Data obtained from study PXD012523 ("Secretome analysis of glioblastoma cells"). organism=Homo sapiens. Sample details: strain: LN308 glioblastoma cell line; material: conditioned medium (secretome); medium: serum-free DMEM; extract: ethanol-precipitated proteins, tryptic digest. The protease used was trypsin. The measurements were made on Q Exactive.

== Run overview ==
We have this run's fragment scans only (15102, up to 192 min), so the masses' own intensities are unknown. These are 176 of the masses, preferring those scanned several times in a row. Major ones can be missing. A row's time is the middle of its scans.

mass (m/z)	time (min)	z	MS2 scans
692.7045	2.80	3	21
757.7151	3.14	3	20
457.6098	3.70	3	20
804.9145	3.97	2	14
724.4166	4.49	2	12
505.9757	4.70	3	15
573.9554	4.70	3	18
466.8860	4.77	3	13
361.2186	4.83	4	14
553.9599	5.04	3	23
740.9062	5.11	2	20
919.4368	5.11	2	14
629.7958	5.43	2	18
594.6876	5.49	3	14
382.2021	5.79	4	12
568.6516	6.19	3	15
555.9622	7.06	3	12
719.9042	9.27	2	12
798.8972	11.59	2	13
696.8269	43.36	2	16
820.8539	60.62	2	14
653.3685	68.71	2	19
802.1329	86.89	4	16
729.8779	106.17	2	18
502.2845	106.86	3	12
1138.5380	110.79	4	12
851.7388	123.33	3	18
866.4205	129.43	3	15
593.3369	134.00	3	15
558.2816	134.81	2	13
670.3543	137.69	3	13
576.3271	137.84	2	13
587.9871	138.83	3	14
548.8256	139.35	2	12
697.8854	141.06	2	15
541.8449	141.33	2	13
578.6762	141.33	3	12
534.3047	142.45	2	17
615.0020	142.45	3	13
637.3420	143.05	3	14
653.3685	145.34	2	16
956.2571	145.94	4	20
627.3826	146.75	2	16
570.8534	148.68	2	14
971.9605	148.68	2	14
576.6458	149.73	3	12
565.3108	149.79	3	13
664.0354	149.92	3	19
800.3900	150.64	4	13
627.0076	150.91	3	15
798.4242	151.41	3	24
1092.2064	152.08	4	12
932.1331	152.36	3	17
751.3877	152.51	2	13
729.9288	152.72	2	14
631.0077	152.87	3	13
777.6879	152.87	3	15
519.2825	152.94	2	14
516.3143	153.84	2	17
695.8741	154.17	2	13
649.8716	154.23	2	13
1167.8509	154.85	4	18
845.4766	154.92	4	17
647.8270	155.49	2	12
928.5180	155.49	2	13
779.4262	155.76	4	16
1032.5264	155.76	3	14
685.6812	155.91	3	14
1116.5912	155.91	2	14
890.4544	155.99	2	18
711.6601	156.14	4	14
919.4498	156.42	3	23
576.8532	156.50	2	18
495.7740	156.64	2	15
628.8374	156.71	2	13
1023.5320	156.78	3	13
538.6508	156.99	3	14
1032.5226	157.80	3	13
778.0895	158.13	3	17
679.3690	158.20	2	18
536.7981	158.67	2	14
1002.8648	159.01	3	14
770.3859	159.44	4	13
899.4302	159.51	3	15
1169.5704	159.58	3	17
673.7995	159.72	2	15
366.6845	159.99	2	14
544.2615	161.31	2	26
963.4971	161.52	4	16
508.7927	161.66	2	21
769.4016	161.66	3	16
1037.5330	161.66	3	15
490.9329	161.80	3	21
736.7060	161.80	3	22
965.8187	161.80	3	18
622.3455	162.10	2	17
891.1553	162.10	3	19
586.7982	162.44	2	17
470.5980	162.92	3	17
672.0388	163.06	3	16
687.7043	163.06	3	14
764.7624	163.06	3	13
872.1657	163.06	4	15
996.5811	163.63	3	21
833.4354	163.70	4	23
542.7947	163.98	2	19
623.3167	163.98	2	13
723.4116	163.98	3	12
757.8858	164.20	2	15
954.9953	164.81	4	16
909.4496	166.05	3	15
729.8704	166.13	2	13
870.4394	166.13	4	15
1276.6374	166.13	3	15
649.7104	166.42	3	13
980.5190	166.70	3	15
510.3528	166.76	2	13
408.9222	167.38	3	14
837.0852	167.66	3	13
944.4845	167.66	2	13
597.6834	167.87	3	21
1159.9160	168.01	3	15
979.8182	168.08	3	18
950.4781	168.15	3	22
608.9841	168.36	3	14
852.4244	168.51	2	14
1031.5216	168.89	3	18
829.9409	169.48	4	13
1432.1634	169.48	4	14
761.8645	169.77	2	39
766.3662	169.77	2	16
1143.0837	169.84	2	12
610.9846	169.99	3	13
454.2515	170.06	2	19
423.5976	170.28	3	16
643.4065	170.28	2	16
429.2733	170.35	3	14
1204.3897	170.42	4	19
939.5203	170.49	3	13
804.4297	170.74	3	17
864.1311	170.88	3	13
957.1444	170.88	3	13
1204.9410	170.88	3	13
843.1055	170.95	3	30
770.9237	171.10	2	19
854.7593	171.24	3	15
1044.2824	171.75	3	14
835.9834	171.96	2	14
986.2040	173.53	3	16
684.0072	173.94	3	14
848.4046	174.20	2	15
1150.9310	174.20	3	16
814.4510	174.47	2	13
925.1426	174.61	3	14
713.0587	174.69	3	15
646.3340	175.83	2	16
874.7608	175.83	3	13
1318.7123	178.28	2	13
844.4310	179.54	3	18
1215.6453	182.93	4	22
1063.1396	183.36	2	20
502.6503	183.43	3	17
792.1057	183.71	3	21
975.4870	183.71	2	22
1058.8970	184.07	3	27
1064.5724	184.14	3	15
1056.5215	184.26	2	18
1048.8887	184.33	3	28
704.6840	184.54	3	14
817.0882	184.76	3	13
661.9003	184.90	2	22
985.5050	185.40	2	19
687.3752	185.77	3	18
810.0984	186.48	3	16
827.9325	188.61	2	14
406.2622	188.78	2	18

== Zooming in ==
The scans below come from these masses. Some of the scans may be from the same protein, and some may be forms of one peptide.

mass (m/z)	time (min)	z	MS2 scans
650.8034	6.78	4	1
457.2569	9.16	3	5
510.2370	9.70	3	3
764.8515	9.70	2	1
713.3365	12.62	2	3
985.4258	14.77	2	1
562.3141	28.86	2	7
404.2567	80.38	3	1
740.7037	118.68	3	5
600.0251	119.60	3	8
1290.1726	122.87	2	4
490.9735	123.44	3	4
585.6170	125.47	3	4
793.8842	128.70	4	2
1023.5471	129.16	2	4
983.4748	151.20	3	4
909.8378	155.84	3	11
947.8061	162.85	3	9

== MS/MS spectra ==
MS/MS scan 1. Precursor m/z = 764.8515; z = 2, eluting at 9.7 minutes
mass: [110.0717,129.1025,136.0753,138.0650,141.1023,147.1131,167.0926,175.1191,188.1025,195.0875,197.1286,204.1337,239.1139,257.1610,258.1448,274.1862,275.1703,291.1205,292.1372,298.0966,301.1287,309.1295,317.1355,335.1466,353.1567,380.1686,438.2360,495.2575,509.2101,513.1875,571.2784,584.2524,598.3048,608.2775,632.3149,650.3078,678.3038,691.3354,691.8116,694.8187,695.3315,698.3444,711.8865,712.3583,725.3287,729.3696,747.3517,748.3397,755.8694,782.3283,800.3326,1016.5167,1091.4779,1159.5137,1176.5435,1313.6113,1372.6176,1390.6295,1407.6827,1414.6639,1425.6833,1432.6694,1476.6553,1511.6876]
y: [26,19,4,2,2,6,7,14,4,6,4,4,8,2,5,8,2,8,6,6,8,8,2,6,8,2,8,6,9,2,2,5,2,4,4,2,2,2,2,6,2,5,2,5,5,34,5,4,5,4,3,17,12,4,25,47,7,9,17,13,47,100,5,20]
Hits:
  NTHC(cam)SSLPH(cam)YQK [0.90]
Source protein: Matrin-3 (MATR3, P43243)
What each peak is:
  110.07 Imm-H
  129.10 y1-H2O
  136.08 Imm-Y
  147.11 y1
  188.10 a2
  257.16 y2-H2O
  258.14 y2-NH3
  275.17 y2
  335.15 b3-H2O
  353.16 b3
  438.24 y3
  513.19 b4
  632.31 y4
  729.37 y5
  782.33 b7-H2O
  800.33 b7
  1016.52 y8
  1091.48 b9
  1159.51 y9-NH3
  1176.54 y9
  1313.61 y10
  1414.66 y11

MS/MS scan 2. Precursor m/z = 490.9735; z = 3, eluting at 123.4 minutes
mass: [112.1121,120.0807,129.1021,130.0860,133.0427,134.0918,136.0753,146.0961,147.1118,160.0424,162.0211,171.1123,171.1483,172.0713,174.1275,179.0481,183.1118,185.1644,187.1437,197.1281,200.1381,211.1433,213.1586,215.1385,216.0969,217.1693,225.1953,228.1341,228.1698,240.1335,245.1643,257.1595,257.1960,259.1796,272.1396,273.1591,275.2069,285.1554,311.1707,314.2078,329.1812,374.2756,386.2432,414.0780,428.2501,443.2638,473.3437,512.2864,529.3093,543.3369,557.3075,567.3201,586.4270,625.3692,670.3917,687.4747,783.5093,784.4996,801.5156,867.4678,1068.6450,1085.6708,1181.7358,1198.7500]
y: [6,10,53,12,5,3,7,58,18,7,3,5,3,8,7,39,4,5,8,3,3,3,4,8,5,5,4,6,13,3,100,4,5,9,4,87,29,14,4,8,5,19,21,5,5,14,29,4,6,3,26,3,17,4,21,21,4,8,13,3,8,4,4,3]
Hits:
  (+26)-VFIGNLNTLVVKK [0.90]
Source protein: Heterogeneous nuclear ribonucleoproteins C1/C2 (HNRNPC, P07910) (or a close relative)
What each peak is:
  120.08 Imm-F
  129.10 y1-H2O
  130.09 y1-NH3
  147.11 y1
  171.11 int IG
  172.07 int GN
  185.16 int LV-CO
  187.14 int TL-CO
  197.13 int TL-H2O
  200.14 int NL-CO
  213.16 int LV
  215.14 int TL
  216.10 int NT
  228.13 int NL
  228.17 int VK
  245.16 a2
  257.20 y2-H2O
  273.16 b2
  275.21 y2
  285.16 int IGN
  311.17 int LNT-H2O
  314.21 int TLV
  329.18 int LNT
  374.28 y3
  386.24 b3
  428.25 int NTLV
  443.26 b4
  473.34 y4
  529.31 a5
  543.34 y10++
  557.31 b5
  586.43 y5
  670.39 b6
  687.47 y6
  783.51 y7-H2O
  801.52 y7
  867.47 b8-H2O
  1068.65 y10-NH3
  1085.67 y10
  1198.75 y11

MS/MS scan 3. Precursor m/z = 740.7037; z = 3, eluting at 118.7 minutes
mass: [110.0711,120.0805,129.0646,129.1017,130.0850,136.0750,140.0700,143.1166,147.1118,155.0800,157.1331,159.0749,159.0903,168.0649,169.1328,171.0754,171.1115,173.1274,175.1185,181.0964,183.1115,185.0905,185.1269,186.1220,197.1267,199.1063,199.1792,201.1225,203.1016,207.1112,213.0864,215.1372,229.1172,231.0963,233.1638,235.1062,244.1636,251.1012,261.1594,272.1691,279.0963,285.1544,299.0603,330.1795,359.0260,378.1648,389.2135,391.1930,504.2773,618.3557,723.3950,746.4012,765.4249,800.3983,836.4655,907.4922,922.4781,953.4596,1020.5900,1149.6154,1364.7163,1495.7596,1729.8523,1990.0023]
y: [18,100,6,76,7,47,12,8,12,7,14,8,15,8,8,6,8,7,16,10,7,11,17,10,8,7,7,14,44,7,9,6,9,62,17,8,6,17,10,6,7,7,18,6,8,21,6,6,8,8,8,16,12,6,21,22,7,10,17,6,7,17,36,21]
Hits:
  TEFLSFMNTELAAFTKNQK [0.99]
Source protein: Protein S100-A11 (S100A11, P31949)
What each peak is:
  120.08 Imm-F
  129.10 y1-H2O
  130.09 y1-NH3
  147.11 y1
  157.13 int LA-CO
  173.13 int LS-CO
  183.11 int LS-H2O
  185.13 int LA
  201.12 int LS
  203.10 a2
  207.11 int SF-CO
  213.09 b2-H2O
  231.10 b2
  233.16 int FL-CO
  235.11 int SF
  261.16 int FL
  378.16 b3
  389.21 y3
  618.36 y5
  765.42 y6
  836.47 y7
  907.49 y8
  1020.59 y9
  1149.62 y10
  1364.72 y12
  1495.76 y13
  1729.85 y15
  1990.00 y17

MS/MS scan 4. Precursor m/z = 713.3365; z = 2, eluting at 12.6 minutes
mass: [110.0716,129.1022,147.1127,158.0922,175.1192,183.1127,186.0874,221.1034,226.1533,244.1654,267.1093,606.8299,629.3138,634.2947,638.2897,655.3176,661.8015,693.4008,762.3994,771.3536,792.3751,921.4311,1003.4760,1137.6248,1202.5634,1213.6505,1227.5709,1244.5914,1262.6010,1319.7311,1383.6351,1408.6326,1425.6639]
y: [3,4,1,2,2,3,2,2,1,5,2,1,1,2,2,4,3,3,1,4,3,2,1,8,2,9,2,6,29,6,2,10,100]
Hits:
  (cam)-GAYREHPYGRY [0.35]
Source protein: KH domain-containing, RNA-binding, signal transduction-associated protein 1 (KHDRBS1, Q07666), if the peptide is right
What each peak is:
  110.07 Imm-H
  158.09 a2
  186.09 b2
  634.29 b5
  638.29 y5-NH3
  655.32 y5
  771.35 b6
  792.38 y6
  1227.57 b10-NH3
  1244.59 b10
  1425.66 prec

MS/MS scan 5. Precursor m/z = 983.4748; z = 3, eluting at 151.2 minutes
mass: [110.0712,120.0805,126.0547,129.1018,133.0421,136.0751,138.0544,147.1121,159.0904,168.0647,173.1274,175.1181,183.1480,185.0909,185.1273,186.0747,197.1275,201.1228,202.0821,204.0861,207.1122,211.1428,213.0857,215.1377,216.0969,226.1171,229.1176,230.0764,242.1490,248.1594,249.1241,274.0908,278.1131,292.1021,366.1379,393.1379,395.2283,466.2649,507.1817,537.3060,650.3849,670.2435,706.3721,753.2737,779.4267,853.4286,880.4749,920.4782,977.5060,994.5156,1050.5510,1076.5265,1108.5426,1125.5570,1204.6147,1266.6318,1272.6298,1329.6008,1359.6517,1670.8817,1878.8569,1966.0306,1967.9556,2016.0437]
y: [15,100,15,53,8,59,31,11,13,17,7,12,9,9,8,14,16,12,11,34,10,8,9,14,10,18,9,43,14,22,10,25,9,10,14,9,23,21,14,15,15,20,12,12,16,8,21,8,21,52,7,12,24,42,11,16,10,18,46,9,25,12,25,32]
Hits:
  (cam)-DGYNYTLSKTEFLSFMNTELAAFTK [0.70]
Source protein: Protein S100-A11 (S100A11, P31949), if the peptide is right
What each peak is:
  120.08 Imm-F
  129.10 y1-H2O
  136.08 Imm-Y
  147.11 y1
  173.13 int LS-CO
  185.13 int LA
  197.13 int TL-H2O
  201.12 int LS
  202.08 a2
  215.14 int TL
  216.10 int NT
  230.08 b2
  248.16 y2
  249.12 int FT
  278.11 int YN
  393.14 b3
  395.23 y3
  466.26 y4
  507.18 b4
  537.31 y5
  650.38 y6
  670.24 b5
  753.27 b6-H2O
  779.43 y7
  880.47 y8
  994.52 y9
  1125.56 y10
  1272.63 y11
  1329.60 b11
  1359.65 y12

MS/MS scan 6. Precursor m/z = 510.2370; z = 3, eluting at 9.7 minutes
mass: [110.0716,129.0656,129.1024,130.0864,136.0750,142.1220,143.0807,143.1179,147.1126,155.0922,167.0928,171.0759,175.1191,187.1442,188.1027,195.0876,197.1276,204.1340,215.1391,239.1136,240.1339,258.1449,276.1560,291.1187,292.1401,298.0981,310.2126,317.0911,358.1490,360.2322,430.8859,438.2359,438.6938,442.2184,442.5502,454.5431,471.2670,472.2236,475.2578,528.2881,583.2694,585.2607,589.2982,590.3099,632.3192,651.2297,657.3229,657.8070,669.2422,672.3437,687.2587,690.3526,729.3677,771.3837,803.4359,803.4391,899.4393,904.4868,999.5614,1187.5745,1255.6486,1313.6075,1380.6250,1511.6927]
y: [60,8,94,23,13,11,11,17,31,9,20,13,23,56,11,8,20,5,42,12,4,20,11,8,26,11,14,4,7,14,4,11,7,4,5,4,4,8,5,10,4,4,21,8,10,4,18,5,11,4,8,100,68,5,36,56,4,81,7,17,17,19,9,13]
The same neutral mass as scan 1, in a different charge state and at about the same time. Recurring here: scan 1's y1, y3, y4, y5 and y10.
Hits:
  NTHC(cam)SSLPH(cam)YQK [0.90]
Source protein: Matrin-3 (MATR3, P43243)
What each peak is:
  110.07 Imm-H
  129.10 y1-H2O
  130.09 y1-NH3
  136.08 Imm-Y
  147.11 y1
  188.10 a2
  258.14 y2-NH3
  438.24 y3
  472.22 y11+++
  632.32 y4
  669.24 b6-H2O
  687.26 b6
  729.37 y5
  1313.61 y10

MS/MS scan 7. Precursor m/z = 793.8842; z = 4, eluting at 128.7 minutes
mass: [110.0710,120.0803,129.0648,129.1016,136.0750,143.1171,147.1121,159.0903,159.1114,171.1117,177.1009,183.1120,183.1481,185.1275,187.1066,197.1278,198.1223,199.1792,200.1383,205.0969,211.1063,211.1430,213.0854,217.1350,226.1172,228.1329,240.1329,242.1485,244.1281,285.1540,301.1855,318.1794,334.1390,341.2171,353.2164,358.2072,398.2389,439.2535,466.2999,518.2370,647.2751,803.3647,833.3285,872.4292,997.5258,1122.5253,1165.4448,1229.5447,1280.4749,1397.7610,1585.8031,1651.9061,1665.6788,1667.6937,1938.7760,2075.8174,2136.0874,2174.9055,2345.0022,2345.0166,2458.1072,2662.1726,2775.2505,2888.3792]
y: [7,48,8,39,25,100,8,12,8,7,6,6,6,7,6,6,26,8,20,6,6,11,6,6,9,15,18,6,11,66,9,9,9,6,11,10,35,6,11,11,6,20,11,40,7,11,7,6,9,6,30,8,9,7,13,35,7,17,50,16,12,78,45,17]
Hits:
  (cam)-INLLGFLGLVHC(cam)LPC(cam)KDSC(cam)DGVEC(cam)GPGK [0.75]
Source protein: Follistatin-related protein 3 (FSTL3, O95633), if the peptide is right
What each peak is:
  110.07 Imm-H
  120.08 Imm-F
  129.10 y1-H2O
  143.12 a1
  147.11 y1
  171.11 b1
  177.10 int GF-CO
  183.15 int LP-CO
  187.11 y2-NH3
  200.14 int NL-CO
  205.10 int GF
  211.14 int LP
  228.13 int NL
  244.13 int KD
  285.15 b2
  301.19 y3
  318.18 int LGF
  341.22 int NLL
  358.21 y4
  398.24 b3
  518.24 y5
  647.28 y6
  803.36 y8
  833.33 y15++
  1165.44 y11
  1229.54 y22++
  1280.47 y12
  1665.68 y15
  1938.78 y17
  2075.82 y18
  2174.91 y19
  2345.02 y21
  2458.11 y22
  2662.17 y24
  2775.25 y25
  2888.38 y26

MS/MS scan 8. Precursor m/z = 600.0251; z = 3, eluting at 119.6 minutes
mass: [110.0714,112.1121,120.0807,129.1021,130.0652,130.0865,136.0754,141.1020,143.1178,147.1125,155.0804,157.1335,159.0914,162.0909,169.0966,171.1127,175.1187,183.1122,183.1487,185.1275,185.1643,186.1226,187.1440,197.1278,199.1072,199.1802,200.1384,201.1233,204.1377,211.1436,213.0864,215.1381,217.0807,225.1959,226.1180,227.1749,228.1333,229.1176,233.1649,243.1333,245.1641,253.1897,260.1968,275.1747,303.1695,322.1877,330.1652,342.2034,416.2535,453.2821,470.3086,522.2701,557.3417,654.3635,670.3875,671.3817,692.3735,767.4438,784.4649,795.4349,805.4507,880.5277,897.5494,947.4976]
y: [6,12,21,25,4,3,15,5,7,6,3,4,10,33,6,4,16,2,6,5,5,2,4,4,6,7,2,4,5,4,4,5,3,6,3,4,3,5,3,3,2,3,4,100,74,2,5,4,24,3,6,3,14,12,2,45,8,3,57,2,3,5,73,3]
Hits: not identified

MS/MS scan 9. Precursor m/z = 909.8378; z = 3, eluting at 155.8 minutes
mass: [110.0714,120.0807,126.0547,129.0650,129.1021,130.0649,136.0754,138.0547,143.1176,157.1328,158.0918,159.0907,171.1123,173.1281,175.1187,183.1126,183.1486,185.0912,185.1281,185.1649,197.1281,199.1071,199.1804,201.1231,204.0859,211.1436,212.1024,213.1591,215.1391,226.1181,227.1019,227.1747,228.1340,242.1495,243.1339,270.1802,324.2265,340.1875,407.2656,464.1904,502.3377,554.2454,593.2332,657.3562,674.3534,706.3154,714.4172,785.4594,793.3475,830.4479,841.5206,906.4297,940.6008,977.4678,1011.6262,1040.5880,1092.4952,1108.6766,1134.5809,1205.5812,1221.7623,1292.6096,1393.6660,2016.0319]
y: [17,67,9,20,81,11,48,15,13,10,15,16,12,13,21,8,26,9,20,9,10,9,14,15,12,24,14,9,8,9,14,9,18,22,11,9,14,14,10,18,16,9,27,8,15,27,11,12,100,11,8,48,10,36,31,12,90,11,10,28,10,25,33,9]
Hits:
  LLKFPEIVAPLLTSIDAISLEC(cam)ER [0.99]
Source protein: Mevalonate kinase (MVK, Q03426)
What each peak is:
  120.08 Imm-F
  143.12 int VA-CO
  157.13 int AI-CO
  158.09 y1-NH3
  171.11 int VA
  173.13 int SI-CO
  175.12 y1
  183.11 int SI-H2O
  183.15 int PL-CO
  185.13 int AI
  185.16 int IV-CO
  197.13 int LT-H2O
  199.11 int PE-CO
  199.18 a2
  201.12 int SI
  211.14 int PL
  213.16 int IV
  215.14 int LT
  227.10 int PE
  227.17 b2
  243.13 int EI
  324.23 int PLL
  340.19 int PEI
  464.19 y3
  502.34 b4
  593.23 y4
  706.32 y5
  793.35 y6
  841.52 b7
  906.43 y7
  977.47 y8
  1011.63 b9
  1092.50 y9
  1108.68 b10
  1205.58 y10
  1221.76 b11
  1292.61 y11
  1393.67 y12

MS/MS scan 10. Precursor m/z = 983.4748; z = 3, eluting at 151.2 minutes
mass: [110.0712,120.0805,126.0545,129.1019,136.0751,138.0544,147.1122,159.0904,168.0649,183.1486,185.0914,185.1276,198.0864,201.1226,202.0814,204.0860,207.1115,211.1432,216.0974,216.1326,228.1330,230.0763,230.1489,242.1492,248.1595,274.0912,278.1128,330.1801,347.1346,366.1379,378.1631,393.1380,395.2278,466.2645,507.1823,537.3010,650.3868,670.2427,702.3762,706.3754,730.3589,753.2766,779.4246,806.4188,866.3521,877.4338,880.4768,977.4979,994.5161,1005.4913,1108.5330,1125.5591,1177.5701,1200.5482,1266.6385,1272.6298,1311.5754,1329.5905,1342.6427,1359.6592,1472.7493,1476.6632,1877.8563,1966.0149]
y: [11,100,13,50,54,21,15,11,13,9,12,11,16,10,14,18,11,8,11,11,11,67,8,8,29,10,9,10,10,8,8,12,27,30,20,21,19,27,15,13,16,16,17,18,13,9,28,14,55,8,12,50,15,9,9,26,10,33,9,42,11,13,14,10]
Hits:
  (cam)-DGYNYTLSKTEFLSFMNTELAAFTK [0.70]
Source protein: Protein S100-A11 (S100A11, P31949), if the peptide is right
What each peak is:
  120.08 Imm-F
  129.10 y1-H2O
  136.08 Imm-Y
  147.11 y1
  185.13 int LA
  198.09 int NT-H2O
  201.12 int LS
  202.08 a2
  216.10 int NT
  216.13 int SK
  230.08 b2
  230.15 y2-H2O
  248.16 y2
  278.11 int YN
  347.13 int MNT
  378.16 int TEF
  393.14 b3
  395.23 y3
  466.26 y4
  507.18 b4
  537.30 y5
  650.39 y6
  670.24 b5
  753.28 b6-H2O
  779.42 y7
  880.48 y8
  977.50 y9-NH3
  994.52 y9
  1108.53 y10-NH3
  1125.56 y10
  1200.55 b10
  1272.63 y11
  1311.58 b11-H2O
  1329.59 b11
  1342.64 y12-NH3
  1359.66 y12
  1472.75 y13
  1476.66 b12

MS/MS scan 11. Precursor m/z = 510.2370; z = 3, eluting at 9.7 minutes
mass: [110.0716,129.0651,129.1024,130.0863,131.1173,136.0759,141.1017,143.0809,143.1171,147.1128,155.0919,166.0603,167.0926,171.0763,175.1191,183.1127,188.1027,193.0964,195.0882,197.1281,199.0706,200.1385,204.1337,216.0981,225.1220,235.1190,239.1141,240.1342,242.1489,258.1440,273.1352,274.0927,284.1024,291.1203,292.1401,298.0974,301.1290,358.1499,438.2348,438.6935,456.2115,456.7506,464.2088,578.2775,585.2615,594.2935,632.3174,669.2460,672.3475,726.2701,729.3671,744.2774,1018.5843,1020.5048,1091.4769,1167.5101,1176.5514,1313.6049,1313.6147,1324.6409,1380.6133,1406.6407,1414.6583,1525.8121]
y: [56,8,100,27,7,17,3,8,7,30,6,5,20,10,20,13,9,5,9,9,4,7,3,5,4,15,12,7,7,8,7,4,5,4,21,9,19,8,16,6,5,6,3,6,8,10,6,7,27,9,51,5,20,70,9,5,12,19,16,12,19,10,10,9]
Same precursor as scan 6 and at about the same time. Recurring here: scan 6's y1, y3, y4, y5 and y10.
Hits:
  NTHC(cam)SSLPH(cam)YQK [0.75]
Source protein: Matrin-3 (MATR3, P43243), if the peptide is right
What each peak is:
  110.07 Imm-H
  129.10 y1-H2O
  130.09 y1-NH3
  136.08 Imm-Y
  147.11 y1
  188.10 a2
  199.07 b2-NH3
  216.10 b2
  258.14 y2-NH3
  438.23 y3
  632.32 y4
  669.25 b6-H2O
  729.37 y5
  1091.48 b9
  1176.55 y9
  1313.60 y10
  1414.66 y11

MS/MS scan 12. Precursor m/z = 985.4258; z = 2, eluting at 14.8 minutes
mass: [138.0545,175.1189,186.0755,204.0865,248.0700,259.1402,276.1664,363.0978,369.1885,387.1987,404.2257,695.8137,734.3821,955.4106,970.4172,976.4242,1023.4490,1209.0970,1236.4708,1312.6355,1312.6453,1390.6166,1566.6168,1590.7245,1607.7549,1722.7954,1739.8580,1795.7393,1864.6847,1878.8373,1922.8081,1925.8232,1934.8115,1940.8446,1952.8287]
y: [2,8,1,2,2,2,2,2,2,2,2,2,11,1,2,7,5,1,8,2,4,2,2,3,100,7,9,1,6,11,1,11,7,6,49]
Hits:
  SC(cam)DSLNNRC(cam)EGSSVQTR [0.90]
Source protein: Thrombospondin-1 (THBS1, P07996)
What each peak is:
  175.12 y1
  248.07 b2
  259.14 y2-NH3
  276.17 y2
  363.10 b3
  387.20 y3-NH3
  404.23 y3
  695.81 y12-NH3++
  734.38 y7
  976.42 prec-H2O++
  1023.45 y9
  1236.47 b10
  1390.62 y12-NH3
  1566.62 b14
  1590.72 y14-NH3
  1607.75 y14
  1722.80 y15
  1795.74 b16

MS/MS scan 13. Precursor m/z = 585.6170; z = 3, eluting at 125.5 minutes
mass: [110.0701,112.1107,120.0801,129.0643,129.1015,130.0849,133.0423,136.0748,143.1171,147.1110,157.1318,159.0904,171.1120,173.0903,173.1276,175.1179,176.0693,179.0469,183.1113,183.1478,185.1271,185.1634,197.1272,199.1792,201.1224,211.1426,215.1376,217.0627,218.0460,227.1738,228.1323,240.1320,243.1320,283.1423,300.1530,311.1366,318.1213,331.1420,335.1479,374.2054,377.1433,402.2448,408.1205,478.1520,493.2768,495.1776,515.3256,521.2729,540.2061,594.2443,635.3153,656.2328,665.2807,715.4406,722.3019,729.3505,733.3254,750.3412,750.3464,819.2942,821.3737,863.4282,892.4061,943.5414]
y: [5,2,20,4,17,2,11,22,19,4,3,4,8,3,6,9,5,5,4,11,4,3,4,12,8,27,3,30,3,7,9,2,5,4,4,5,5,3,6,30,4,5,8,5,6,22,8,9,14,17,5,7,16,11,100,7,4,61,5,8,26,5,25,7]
Hits:
  (+26)-LAYFNDIAVGAVC(cam)C(cam)R [0.90]
Source protein: N-alpha-acetyltransferase 50 (NAA50, Q9GZZ1)
What each peak is:
  112.11 a1
  120.08 Imm-F
  129.06 int GA
  133.04 Imm-C(cam)
  136.07 Imm-Y
  143.12 int AV-CO
  157.13 int IA-CO
  171.11 int AV
  175.12 y1
  183.15 a2
  185.13 int IA
  211.14 b2
  228.13 int AVG
  283.14 int YF-CO
  300.15 int DIA
  311.14 int YF
  318.12 y2-NH3
  331.14 int AVC(cam)
  335.15 y2
  374.21 b3
  377.14 int FND
  478.15 y3-NH3
  493.28 a4
  495.18 y3
  521.27 b4
  540.21 int YFND
  594.24 y4
  635.32 b5
  665.28 y5
  722.30 y6
  750.35 b6
  821.37 y7
  863.43 b7
  892.41 y8

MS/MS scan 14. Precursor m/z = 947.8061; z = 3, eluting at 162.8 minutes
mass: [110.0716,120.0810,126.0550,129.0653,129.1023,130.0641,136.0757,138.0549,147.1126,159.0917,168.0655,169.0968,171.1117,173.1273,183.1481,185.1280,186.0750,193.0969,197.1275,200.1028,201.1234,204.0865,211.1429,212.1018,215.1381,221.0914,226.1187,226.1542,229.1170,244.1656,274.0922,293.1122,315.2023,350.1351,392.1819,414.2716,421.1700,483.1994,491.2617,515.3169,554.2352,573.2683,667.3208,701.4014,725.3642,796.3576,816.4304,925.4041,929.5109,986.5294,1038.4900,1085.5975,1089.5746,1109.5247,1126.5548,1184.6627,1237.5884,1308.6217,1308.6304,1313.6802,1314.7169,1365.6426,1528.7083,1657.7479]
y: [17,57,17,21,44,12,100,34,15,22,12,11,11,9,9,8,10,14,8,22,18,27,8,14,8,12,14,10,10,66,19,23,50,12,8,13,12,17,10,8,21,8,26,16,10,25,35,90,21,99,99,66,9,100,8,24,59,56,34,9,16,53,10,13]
Hits: no peptide assigned

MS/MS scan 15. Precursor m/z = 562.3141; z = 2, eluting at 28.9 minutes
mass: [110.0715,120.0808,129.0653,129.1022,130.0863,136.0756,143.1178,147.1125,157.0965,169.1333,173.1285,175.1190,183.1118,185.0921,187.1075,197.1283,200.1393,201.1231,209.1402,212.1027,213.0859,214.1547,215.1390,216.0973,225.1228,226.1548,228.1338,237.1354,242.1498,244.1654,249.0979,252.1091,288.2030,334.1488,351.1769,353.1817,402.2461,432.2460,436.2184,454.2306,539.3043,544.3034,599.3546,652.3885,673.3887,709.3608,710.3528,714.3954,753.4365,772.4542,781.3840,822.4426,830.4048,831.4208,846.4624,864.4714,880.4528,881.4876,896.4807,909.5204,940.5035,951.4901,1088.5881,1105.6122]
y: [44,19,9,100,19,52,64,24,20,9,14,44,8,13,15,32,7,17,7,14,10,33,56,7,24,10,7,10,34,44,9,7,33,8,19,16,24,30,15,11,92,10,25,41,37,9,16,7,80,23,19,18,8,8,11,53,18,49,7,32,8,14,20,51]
Hits:
  ELQTLHNLR [0.99]
Source protein: Kinesin-1 heavy chain (KIF5B, P33176) (or a close relative)
What each peak is:
  110.07 Imm-H
  175.12 y1
  215.14 a2
  225.12 b2-H2O
  288.20 y2
  353.18 b3-H2O
  402.25 y3
  432.25 y7-H2O++
  454.23 b4-H2O
  539.30 y4
  652.39 y5
  753.44 y6
  864.47 y7-NH3
  881.49 y7

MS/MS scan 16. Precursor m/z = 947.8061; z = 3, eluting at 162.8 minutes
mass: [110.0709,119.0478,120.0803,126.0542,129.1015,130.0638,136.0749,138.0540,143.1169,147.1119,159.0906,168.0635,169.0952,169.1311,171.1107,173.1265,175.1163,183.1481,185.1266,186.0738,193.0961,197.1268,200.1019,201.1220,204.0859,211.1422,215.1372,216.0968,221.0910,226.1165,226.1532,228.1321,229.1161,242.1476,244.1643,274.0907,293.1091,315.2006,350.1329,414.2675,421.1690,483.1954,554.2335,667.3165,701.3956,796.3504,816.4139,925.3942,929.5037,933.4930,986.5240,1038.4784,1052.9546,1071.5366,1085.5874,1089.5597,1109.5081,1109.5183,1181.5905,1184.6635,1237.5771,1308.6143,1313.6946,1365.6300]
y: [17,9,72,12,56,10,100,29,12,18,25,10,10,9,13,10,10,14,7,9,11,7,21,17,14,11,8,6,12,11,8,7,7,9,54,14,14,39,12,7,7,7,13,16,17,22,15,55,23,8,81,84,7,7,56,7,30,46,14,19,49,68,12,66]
Hits: no reliable match

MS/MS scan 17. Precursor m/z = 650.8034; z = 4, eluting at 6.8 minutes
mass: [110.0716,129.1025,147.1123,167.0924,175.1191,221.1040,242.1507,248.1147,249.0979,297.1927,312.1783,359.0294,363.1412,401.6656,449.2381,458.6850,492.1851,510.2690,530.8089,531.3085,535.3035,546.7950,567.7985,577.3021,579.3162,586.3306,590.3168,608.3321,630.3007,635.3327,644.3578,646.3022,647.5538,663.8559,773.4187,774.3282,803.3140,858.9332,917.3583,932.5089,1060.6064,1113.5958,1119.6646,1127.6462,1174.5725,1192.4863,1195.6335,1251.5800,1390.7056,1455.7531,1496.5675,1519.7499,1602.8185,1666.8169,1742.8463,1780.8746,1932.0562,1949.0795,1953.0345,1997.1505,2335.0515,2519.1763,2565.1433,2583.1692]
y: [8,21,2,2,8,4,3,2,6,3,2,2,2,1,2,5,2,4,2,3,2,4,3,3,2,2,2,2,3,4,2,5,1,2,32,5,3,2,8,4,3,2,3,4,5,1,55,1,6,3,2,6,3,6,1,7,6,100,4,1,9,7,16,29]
Hits:
  QHNESSHNFESM(ox)SPAKPVQHHR [0.99]
Source protein: Sclerostin domain-containing protein 1 (SOSTDC1, Q6X4U4)
What each peak is:
  110.07 Imm-H
  175.12 y1
  248.11 b2-H2O
  249.10 b2-NH3
  297.19 int PAK
  312.18 y2
  363.14 b3-NH3
  401.67 b7-H2O++
  449.24 y3
  458.69 b8-H2O++
  492.19 b4-NH3
  535.30 y9++
  577.30 y4
  646.30 prec-H2O++++
  773.42 y6
  803.31 b7-NH3
  917.36 b8-NH3
  1192.49 b10-H2O
  1390.71 y12
  1455.75 y13-CH4SO
  1519.75 y13
  1602.82 y14-CH4SO
  1666.82 y14
  1780.87 y15
  2335.05 y20

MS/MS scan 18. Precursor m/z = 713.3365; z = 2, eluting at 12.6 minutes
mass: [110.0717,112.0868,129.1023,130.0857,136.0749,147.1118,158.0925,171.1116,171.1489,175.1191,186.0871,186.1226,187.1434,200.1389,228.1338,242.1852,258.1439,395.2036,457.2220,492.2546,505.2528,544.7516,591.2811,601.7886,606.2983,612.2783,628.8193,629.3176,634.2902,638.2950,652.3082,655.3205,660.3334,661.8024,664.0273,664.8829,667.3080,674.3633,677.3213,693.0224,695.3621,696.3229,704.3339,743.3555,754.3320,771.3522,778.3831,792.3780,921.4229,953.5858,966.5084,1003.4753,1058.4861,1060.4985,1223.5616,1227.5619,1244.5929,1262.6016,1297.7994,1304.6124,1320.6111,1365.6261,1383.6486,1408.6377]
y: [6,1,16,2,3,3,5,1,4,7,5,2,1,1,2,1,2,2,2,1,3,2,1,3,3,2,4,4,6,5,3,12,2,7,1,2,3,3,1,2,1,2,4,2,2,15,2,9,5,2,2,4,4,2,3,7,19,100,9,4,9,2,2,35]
Hits:
  (cam)-GAYREHPYGRY [0.70]
Source protein: KH domain-containing, RNA-binding, signal transduction-associated protein 1 (KHDRBS1, Q07666), if the peptide is right
What each peak is:
  110.07 Imm-H
  112.09 Imm-R-NH3
  136.07 Imm-Y
  158.09 a2
  186.09 b2
  395.20 y3
  505.25 b4
  544.75 b9++
  606.30 a5
  612.28 y9-NH3++
  634.29 b5
  638.30 y5-NH3
  655.32 y5
  704.33 prec-H2O++
  743.36 a6
  754.33 b6-NH3
  771.35 b6
  792.38 y6
  921.42 y7
  1060.50 y8-NH3
  1223.56 y9-NH3
  1227.56 b10-NH3
  1244.59 b10

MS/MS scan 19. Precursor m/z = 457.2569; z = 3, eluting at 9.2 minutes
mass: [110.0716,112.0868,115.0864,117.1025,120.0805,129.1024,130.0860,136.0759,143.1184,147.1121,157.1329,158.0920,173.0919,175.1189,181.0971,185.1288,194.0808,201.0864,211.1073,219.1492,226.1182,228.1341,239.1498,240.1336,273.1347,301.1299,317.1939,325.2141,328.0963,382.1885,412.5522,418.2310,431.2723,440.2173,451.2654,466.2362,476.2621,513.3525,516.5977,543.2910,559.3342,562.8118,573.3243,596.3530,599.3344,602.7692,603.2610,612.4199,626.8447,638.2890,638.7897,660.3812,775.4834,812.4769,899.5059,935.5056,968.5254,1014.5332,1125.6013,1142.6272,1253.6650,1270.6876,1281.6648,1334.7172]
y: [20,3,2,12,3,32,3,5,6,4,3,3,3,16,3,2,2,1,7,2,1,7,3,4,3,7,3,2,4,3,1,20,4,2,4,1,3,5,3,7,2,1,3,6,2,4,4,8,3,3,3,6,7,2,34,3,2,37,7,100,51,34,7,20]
Hits:
  VQKDSLRPEAAR [0.99]
Source protein: Thimet oligopeptidase (THOP1, P52888)
What each peak is:
  112.09 Imm-R-NH3
  158.09 y1-NH3
  173.09 int EA-CO
  175.12 y1
  201.09 int EA
  211.11 b2-NH3
  228.13 b2
  317.19 y3
  543.29 y5
  562.81 b10++
  626.84 y11-H2O++
  812.48 y7
  899.51 y8
  1014.53 y9
  1125.60 y10-NH3
  1142.63 y10
  1253.67 y11-NH3
  1270.69 y11

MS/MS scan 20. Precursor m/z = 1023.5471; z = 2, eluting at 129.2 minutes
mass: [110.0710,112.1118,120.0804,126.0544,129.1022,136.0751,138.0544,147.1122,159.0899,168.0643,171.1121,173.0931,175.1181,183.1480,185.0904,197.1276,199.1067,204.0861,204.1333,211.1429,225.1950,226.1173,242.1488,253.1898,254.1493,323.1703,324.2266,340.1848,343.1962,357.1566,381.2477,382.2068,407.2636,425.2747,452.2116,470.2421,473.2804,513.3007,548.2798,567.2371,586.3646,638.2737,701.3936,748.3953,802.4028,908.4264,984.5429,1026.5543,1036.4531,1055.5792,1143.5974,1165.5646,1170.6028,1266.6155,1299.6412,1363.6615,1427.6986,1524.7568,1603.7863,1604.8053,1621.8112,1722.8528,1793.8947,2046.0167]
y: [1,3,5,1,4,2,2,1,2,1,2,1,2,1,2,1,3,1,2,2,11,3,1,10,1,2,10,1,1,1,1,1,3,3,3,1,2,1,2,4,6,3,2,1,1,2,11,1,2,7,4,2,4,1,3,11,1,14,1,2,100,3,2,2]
Hits:
  (+26)-ILATPPQEDAPSVDIANIR [0.85]
Source protein: Transketolase (TKT, P29401)
What each peak is:
  112.11 a1
  171.11 int TP-CO
  173.09 int AT
  175.12 y1
  185.09 int PS
  199.11 int TP
  225.20 a2
  226.12 int PQ
  253.19 b2
  323.17 int PPQ
  324.23 b3
  407.26 b4-H2O
  425.27 b4
  452.21 int PPQE
  473.28 y4
  567.24 int PPQED
  586.36 y5
  638.27 int PPQEDA
  701.39 y6
  802.40 y15-H2O++
  984.54 y9
  1055.58 y10
  1170.60 y11
  1299.64 y12
  1427.70 y13
  1524.76 y14
  1603.79 y15-H2O
  1621.81 y15
  1722.85 y16
  1793.89 y17

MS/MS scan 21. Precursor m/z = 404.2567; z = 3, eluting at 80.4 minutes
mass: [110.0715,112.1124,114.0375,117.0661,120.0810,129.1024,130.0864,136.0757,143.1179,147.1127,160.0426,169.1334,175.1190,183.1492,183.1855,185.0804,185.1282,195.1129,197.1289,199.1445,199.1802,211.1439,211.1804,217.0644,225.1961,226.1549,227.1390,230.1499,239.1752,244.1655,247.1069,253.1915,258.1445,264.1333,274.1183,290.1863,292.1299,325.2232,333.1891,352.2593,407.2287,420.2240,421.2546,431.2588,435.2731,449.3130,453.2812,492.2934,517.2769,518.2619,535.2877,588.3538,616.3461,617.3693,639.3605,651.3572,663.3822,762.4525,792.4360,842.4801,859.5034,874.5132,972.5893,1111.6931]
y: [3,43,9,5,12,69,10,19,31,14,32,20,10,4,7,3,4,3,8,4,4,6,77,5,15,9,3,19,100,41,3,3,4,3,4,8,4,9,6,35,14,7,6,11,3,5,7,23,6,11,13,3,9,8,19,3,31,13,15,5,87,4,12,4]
Hits:
  (+26)-VLIPVKQYPK [0.85]
Source protein: KH domain-containing, RNA-binding, signal transduction-associated protein 1 (KHDRBS1, Q07666) (or a close relative)
What each peak is:
  129.10 y1-H2O
  130.09 y1-NH3
  136.08 Imm-Y
  147.11 y1
  169.13 int PV-CO
  183.15 int IP-CO
  197.13 int PV
  211.14 int IP
  211.18 a2
  226.15 y2-H2O
  227.14 y2-NH3
  239.18 b2
  244.17 y2
  264.13 int QY-CO
  292.13 int QY
  325.22 int PVK
  352.26 b3
  407.23 y3
  420.22 int KQY
  449.31 b4
  453.28 int PVKQ
  517.28 y4-H2O
  518.26 y4-NH3
  535.29 y4
  616.35 int PVKQY
  663.38 y5
  762.45 y6
  842.48 y7-NH3
  859.50 y7
  972.59 y8

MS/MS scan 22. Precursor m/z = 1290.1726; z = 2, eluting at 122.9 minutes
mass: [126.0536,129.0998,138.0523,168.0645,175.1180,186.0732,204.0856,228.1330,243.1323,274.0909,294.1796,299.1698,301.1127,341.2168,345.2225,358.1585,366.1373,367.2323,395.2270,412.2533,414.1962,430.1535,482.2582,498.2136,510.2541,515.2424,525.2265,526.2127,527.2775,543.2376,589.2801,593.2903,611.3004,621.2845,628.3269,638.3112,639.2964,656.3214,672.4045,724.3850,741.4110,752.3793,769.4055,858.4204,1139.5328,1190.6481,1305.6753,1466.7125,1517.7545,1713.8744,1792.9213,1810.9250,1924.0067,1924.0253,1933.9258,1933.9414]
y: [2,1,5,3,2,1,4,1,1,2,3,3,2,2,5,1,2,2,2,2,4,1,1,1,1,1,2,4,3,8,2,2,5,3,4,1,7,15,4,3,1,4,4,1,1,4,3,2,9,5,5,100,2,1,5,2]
Hits:
  IEDANLIPPVPDDKFQDLVDAVR [0.99]
Source protein: Thrombospondin-1 (THBS1, P07996)
What each peak is:
  175.12 y1
  228.13 int NL
  243.13 b2
  294.18 int PPV
  299.17 int ANL
  301.11 int DAN
  341.22 int NLI
  345.22 y3
  358.16 b3
  412.25 int ANLI
  414.20 int DANL
  430.15 int EDAN
  515.24 a5
  525.23 b5-H2O
  526.21 b5-NH3
  543.24 b5
  621.28 int PPVPDD
  628.33 a6
  638.31 b6-H2O
  639.30 b6-NH3
  656.32 b6
  672.40 y6
  741.41 a7
  752.38 b7-NH3
  769.41 b7
  1190.65 y10
  1305.68 y11
  1713.87 y15
  1810.93 y16
  1924.03 y17

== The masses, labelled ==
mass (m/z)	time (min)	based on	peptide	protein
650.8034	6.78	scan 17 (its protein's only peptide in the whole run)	QHNESSHNFESM(ox)SPAKPVQHHR	SOSTDC1 (rests on one peptide)
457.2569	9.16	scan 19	VQKDSLRPEAAR	THOP1
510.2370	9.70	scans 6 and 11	NTHC(cam)SSLPH(cam)YQK	MATR3
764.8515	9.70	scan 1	NTHC(cam)SSLPH(cam)YQK	MATR3
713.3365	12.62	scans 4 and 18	(cam)-GAYREHPYGRY (uncertain)	KHDRBS1, if the peptide is right
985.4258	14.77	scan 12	SC(cam)DSLNNRC(cam)EGSSVQTR	THBS1
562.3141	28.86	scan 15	ELQTLHNLR	KIF5B (or a close relative)
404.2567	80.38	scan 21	(+26)-VLIPVKQYPK	KHDRBS1 (or a close relative)
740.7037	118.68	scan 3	TEFLSFMNTELAAFTKNQK	S100A11
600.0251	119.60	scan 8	unlabelled	-
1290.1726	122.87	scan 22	IEDANLIPPVPDDKFQDLVDAVR	THBS1
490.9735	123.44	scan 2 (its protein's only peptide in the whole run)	(+26)-VFIGNLNTLVVKK	HNRNPC (or a close relative) (rests on one peptide)
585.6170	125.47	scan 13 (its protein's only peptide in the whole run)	(+26)-LAYFNDIAVGAVC(cam)C(cam)R	NAA50 (rests on one peptide)
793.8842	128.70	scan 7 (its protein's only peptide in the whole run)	(cam)-INLLGFLGLVHC(cam)LPC(cam)KDSC(cam)DGVEC(cam)GPGK (uncertain)	FSTL3, if the peptide is right (rests on one peptide)
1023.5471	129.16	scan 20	(+26)-ILATPPQEDAPSVDIANIR	TKT
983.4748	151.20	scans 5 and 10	(cam)-DGYNYTLSKTEFLSFMNTELAAFTK (uncertain)	S100A11, if the peptide is right
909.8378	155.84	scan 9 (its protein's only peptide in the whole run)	LLKFPEIVAPLLTSIDAISLEC(cam)ER	MVK (rests on one peptide)
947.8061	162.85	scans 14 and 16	unlabelled	-

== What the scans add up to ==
- Scans 12 and 22: 2 peptides of Thrombospondin-1 (THBS1, P07996). These scans cover residues 61-83 and 405-421 of its 1170 residues.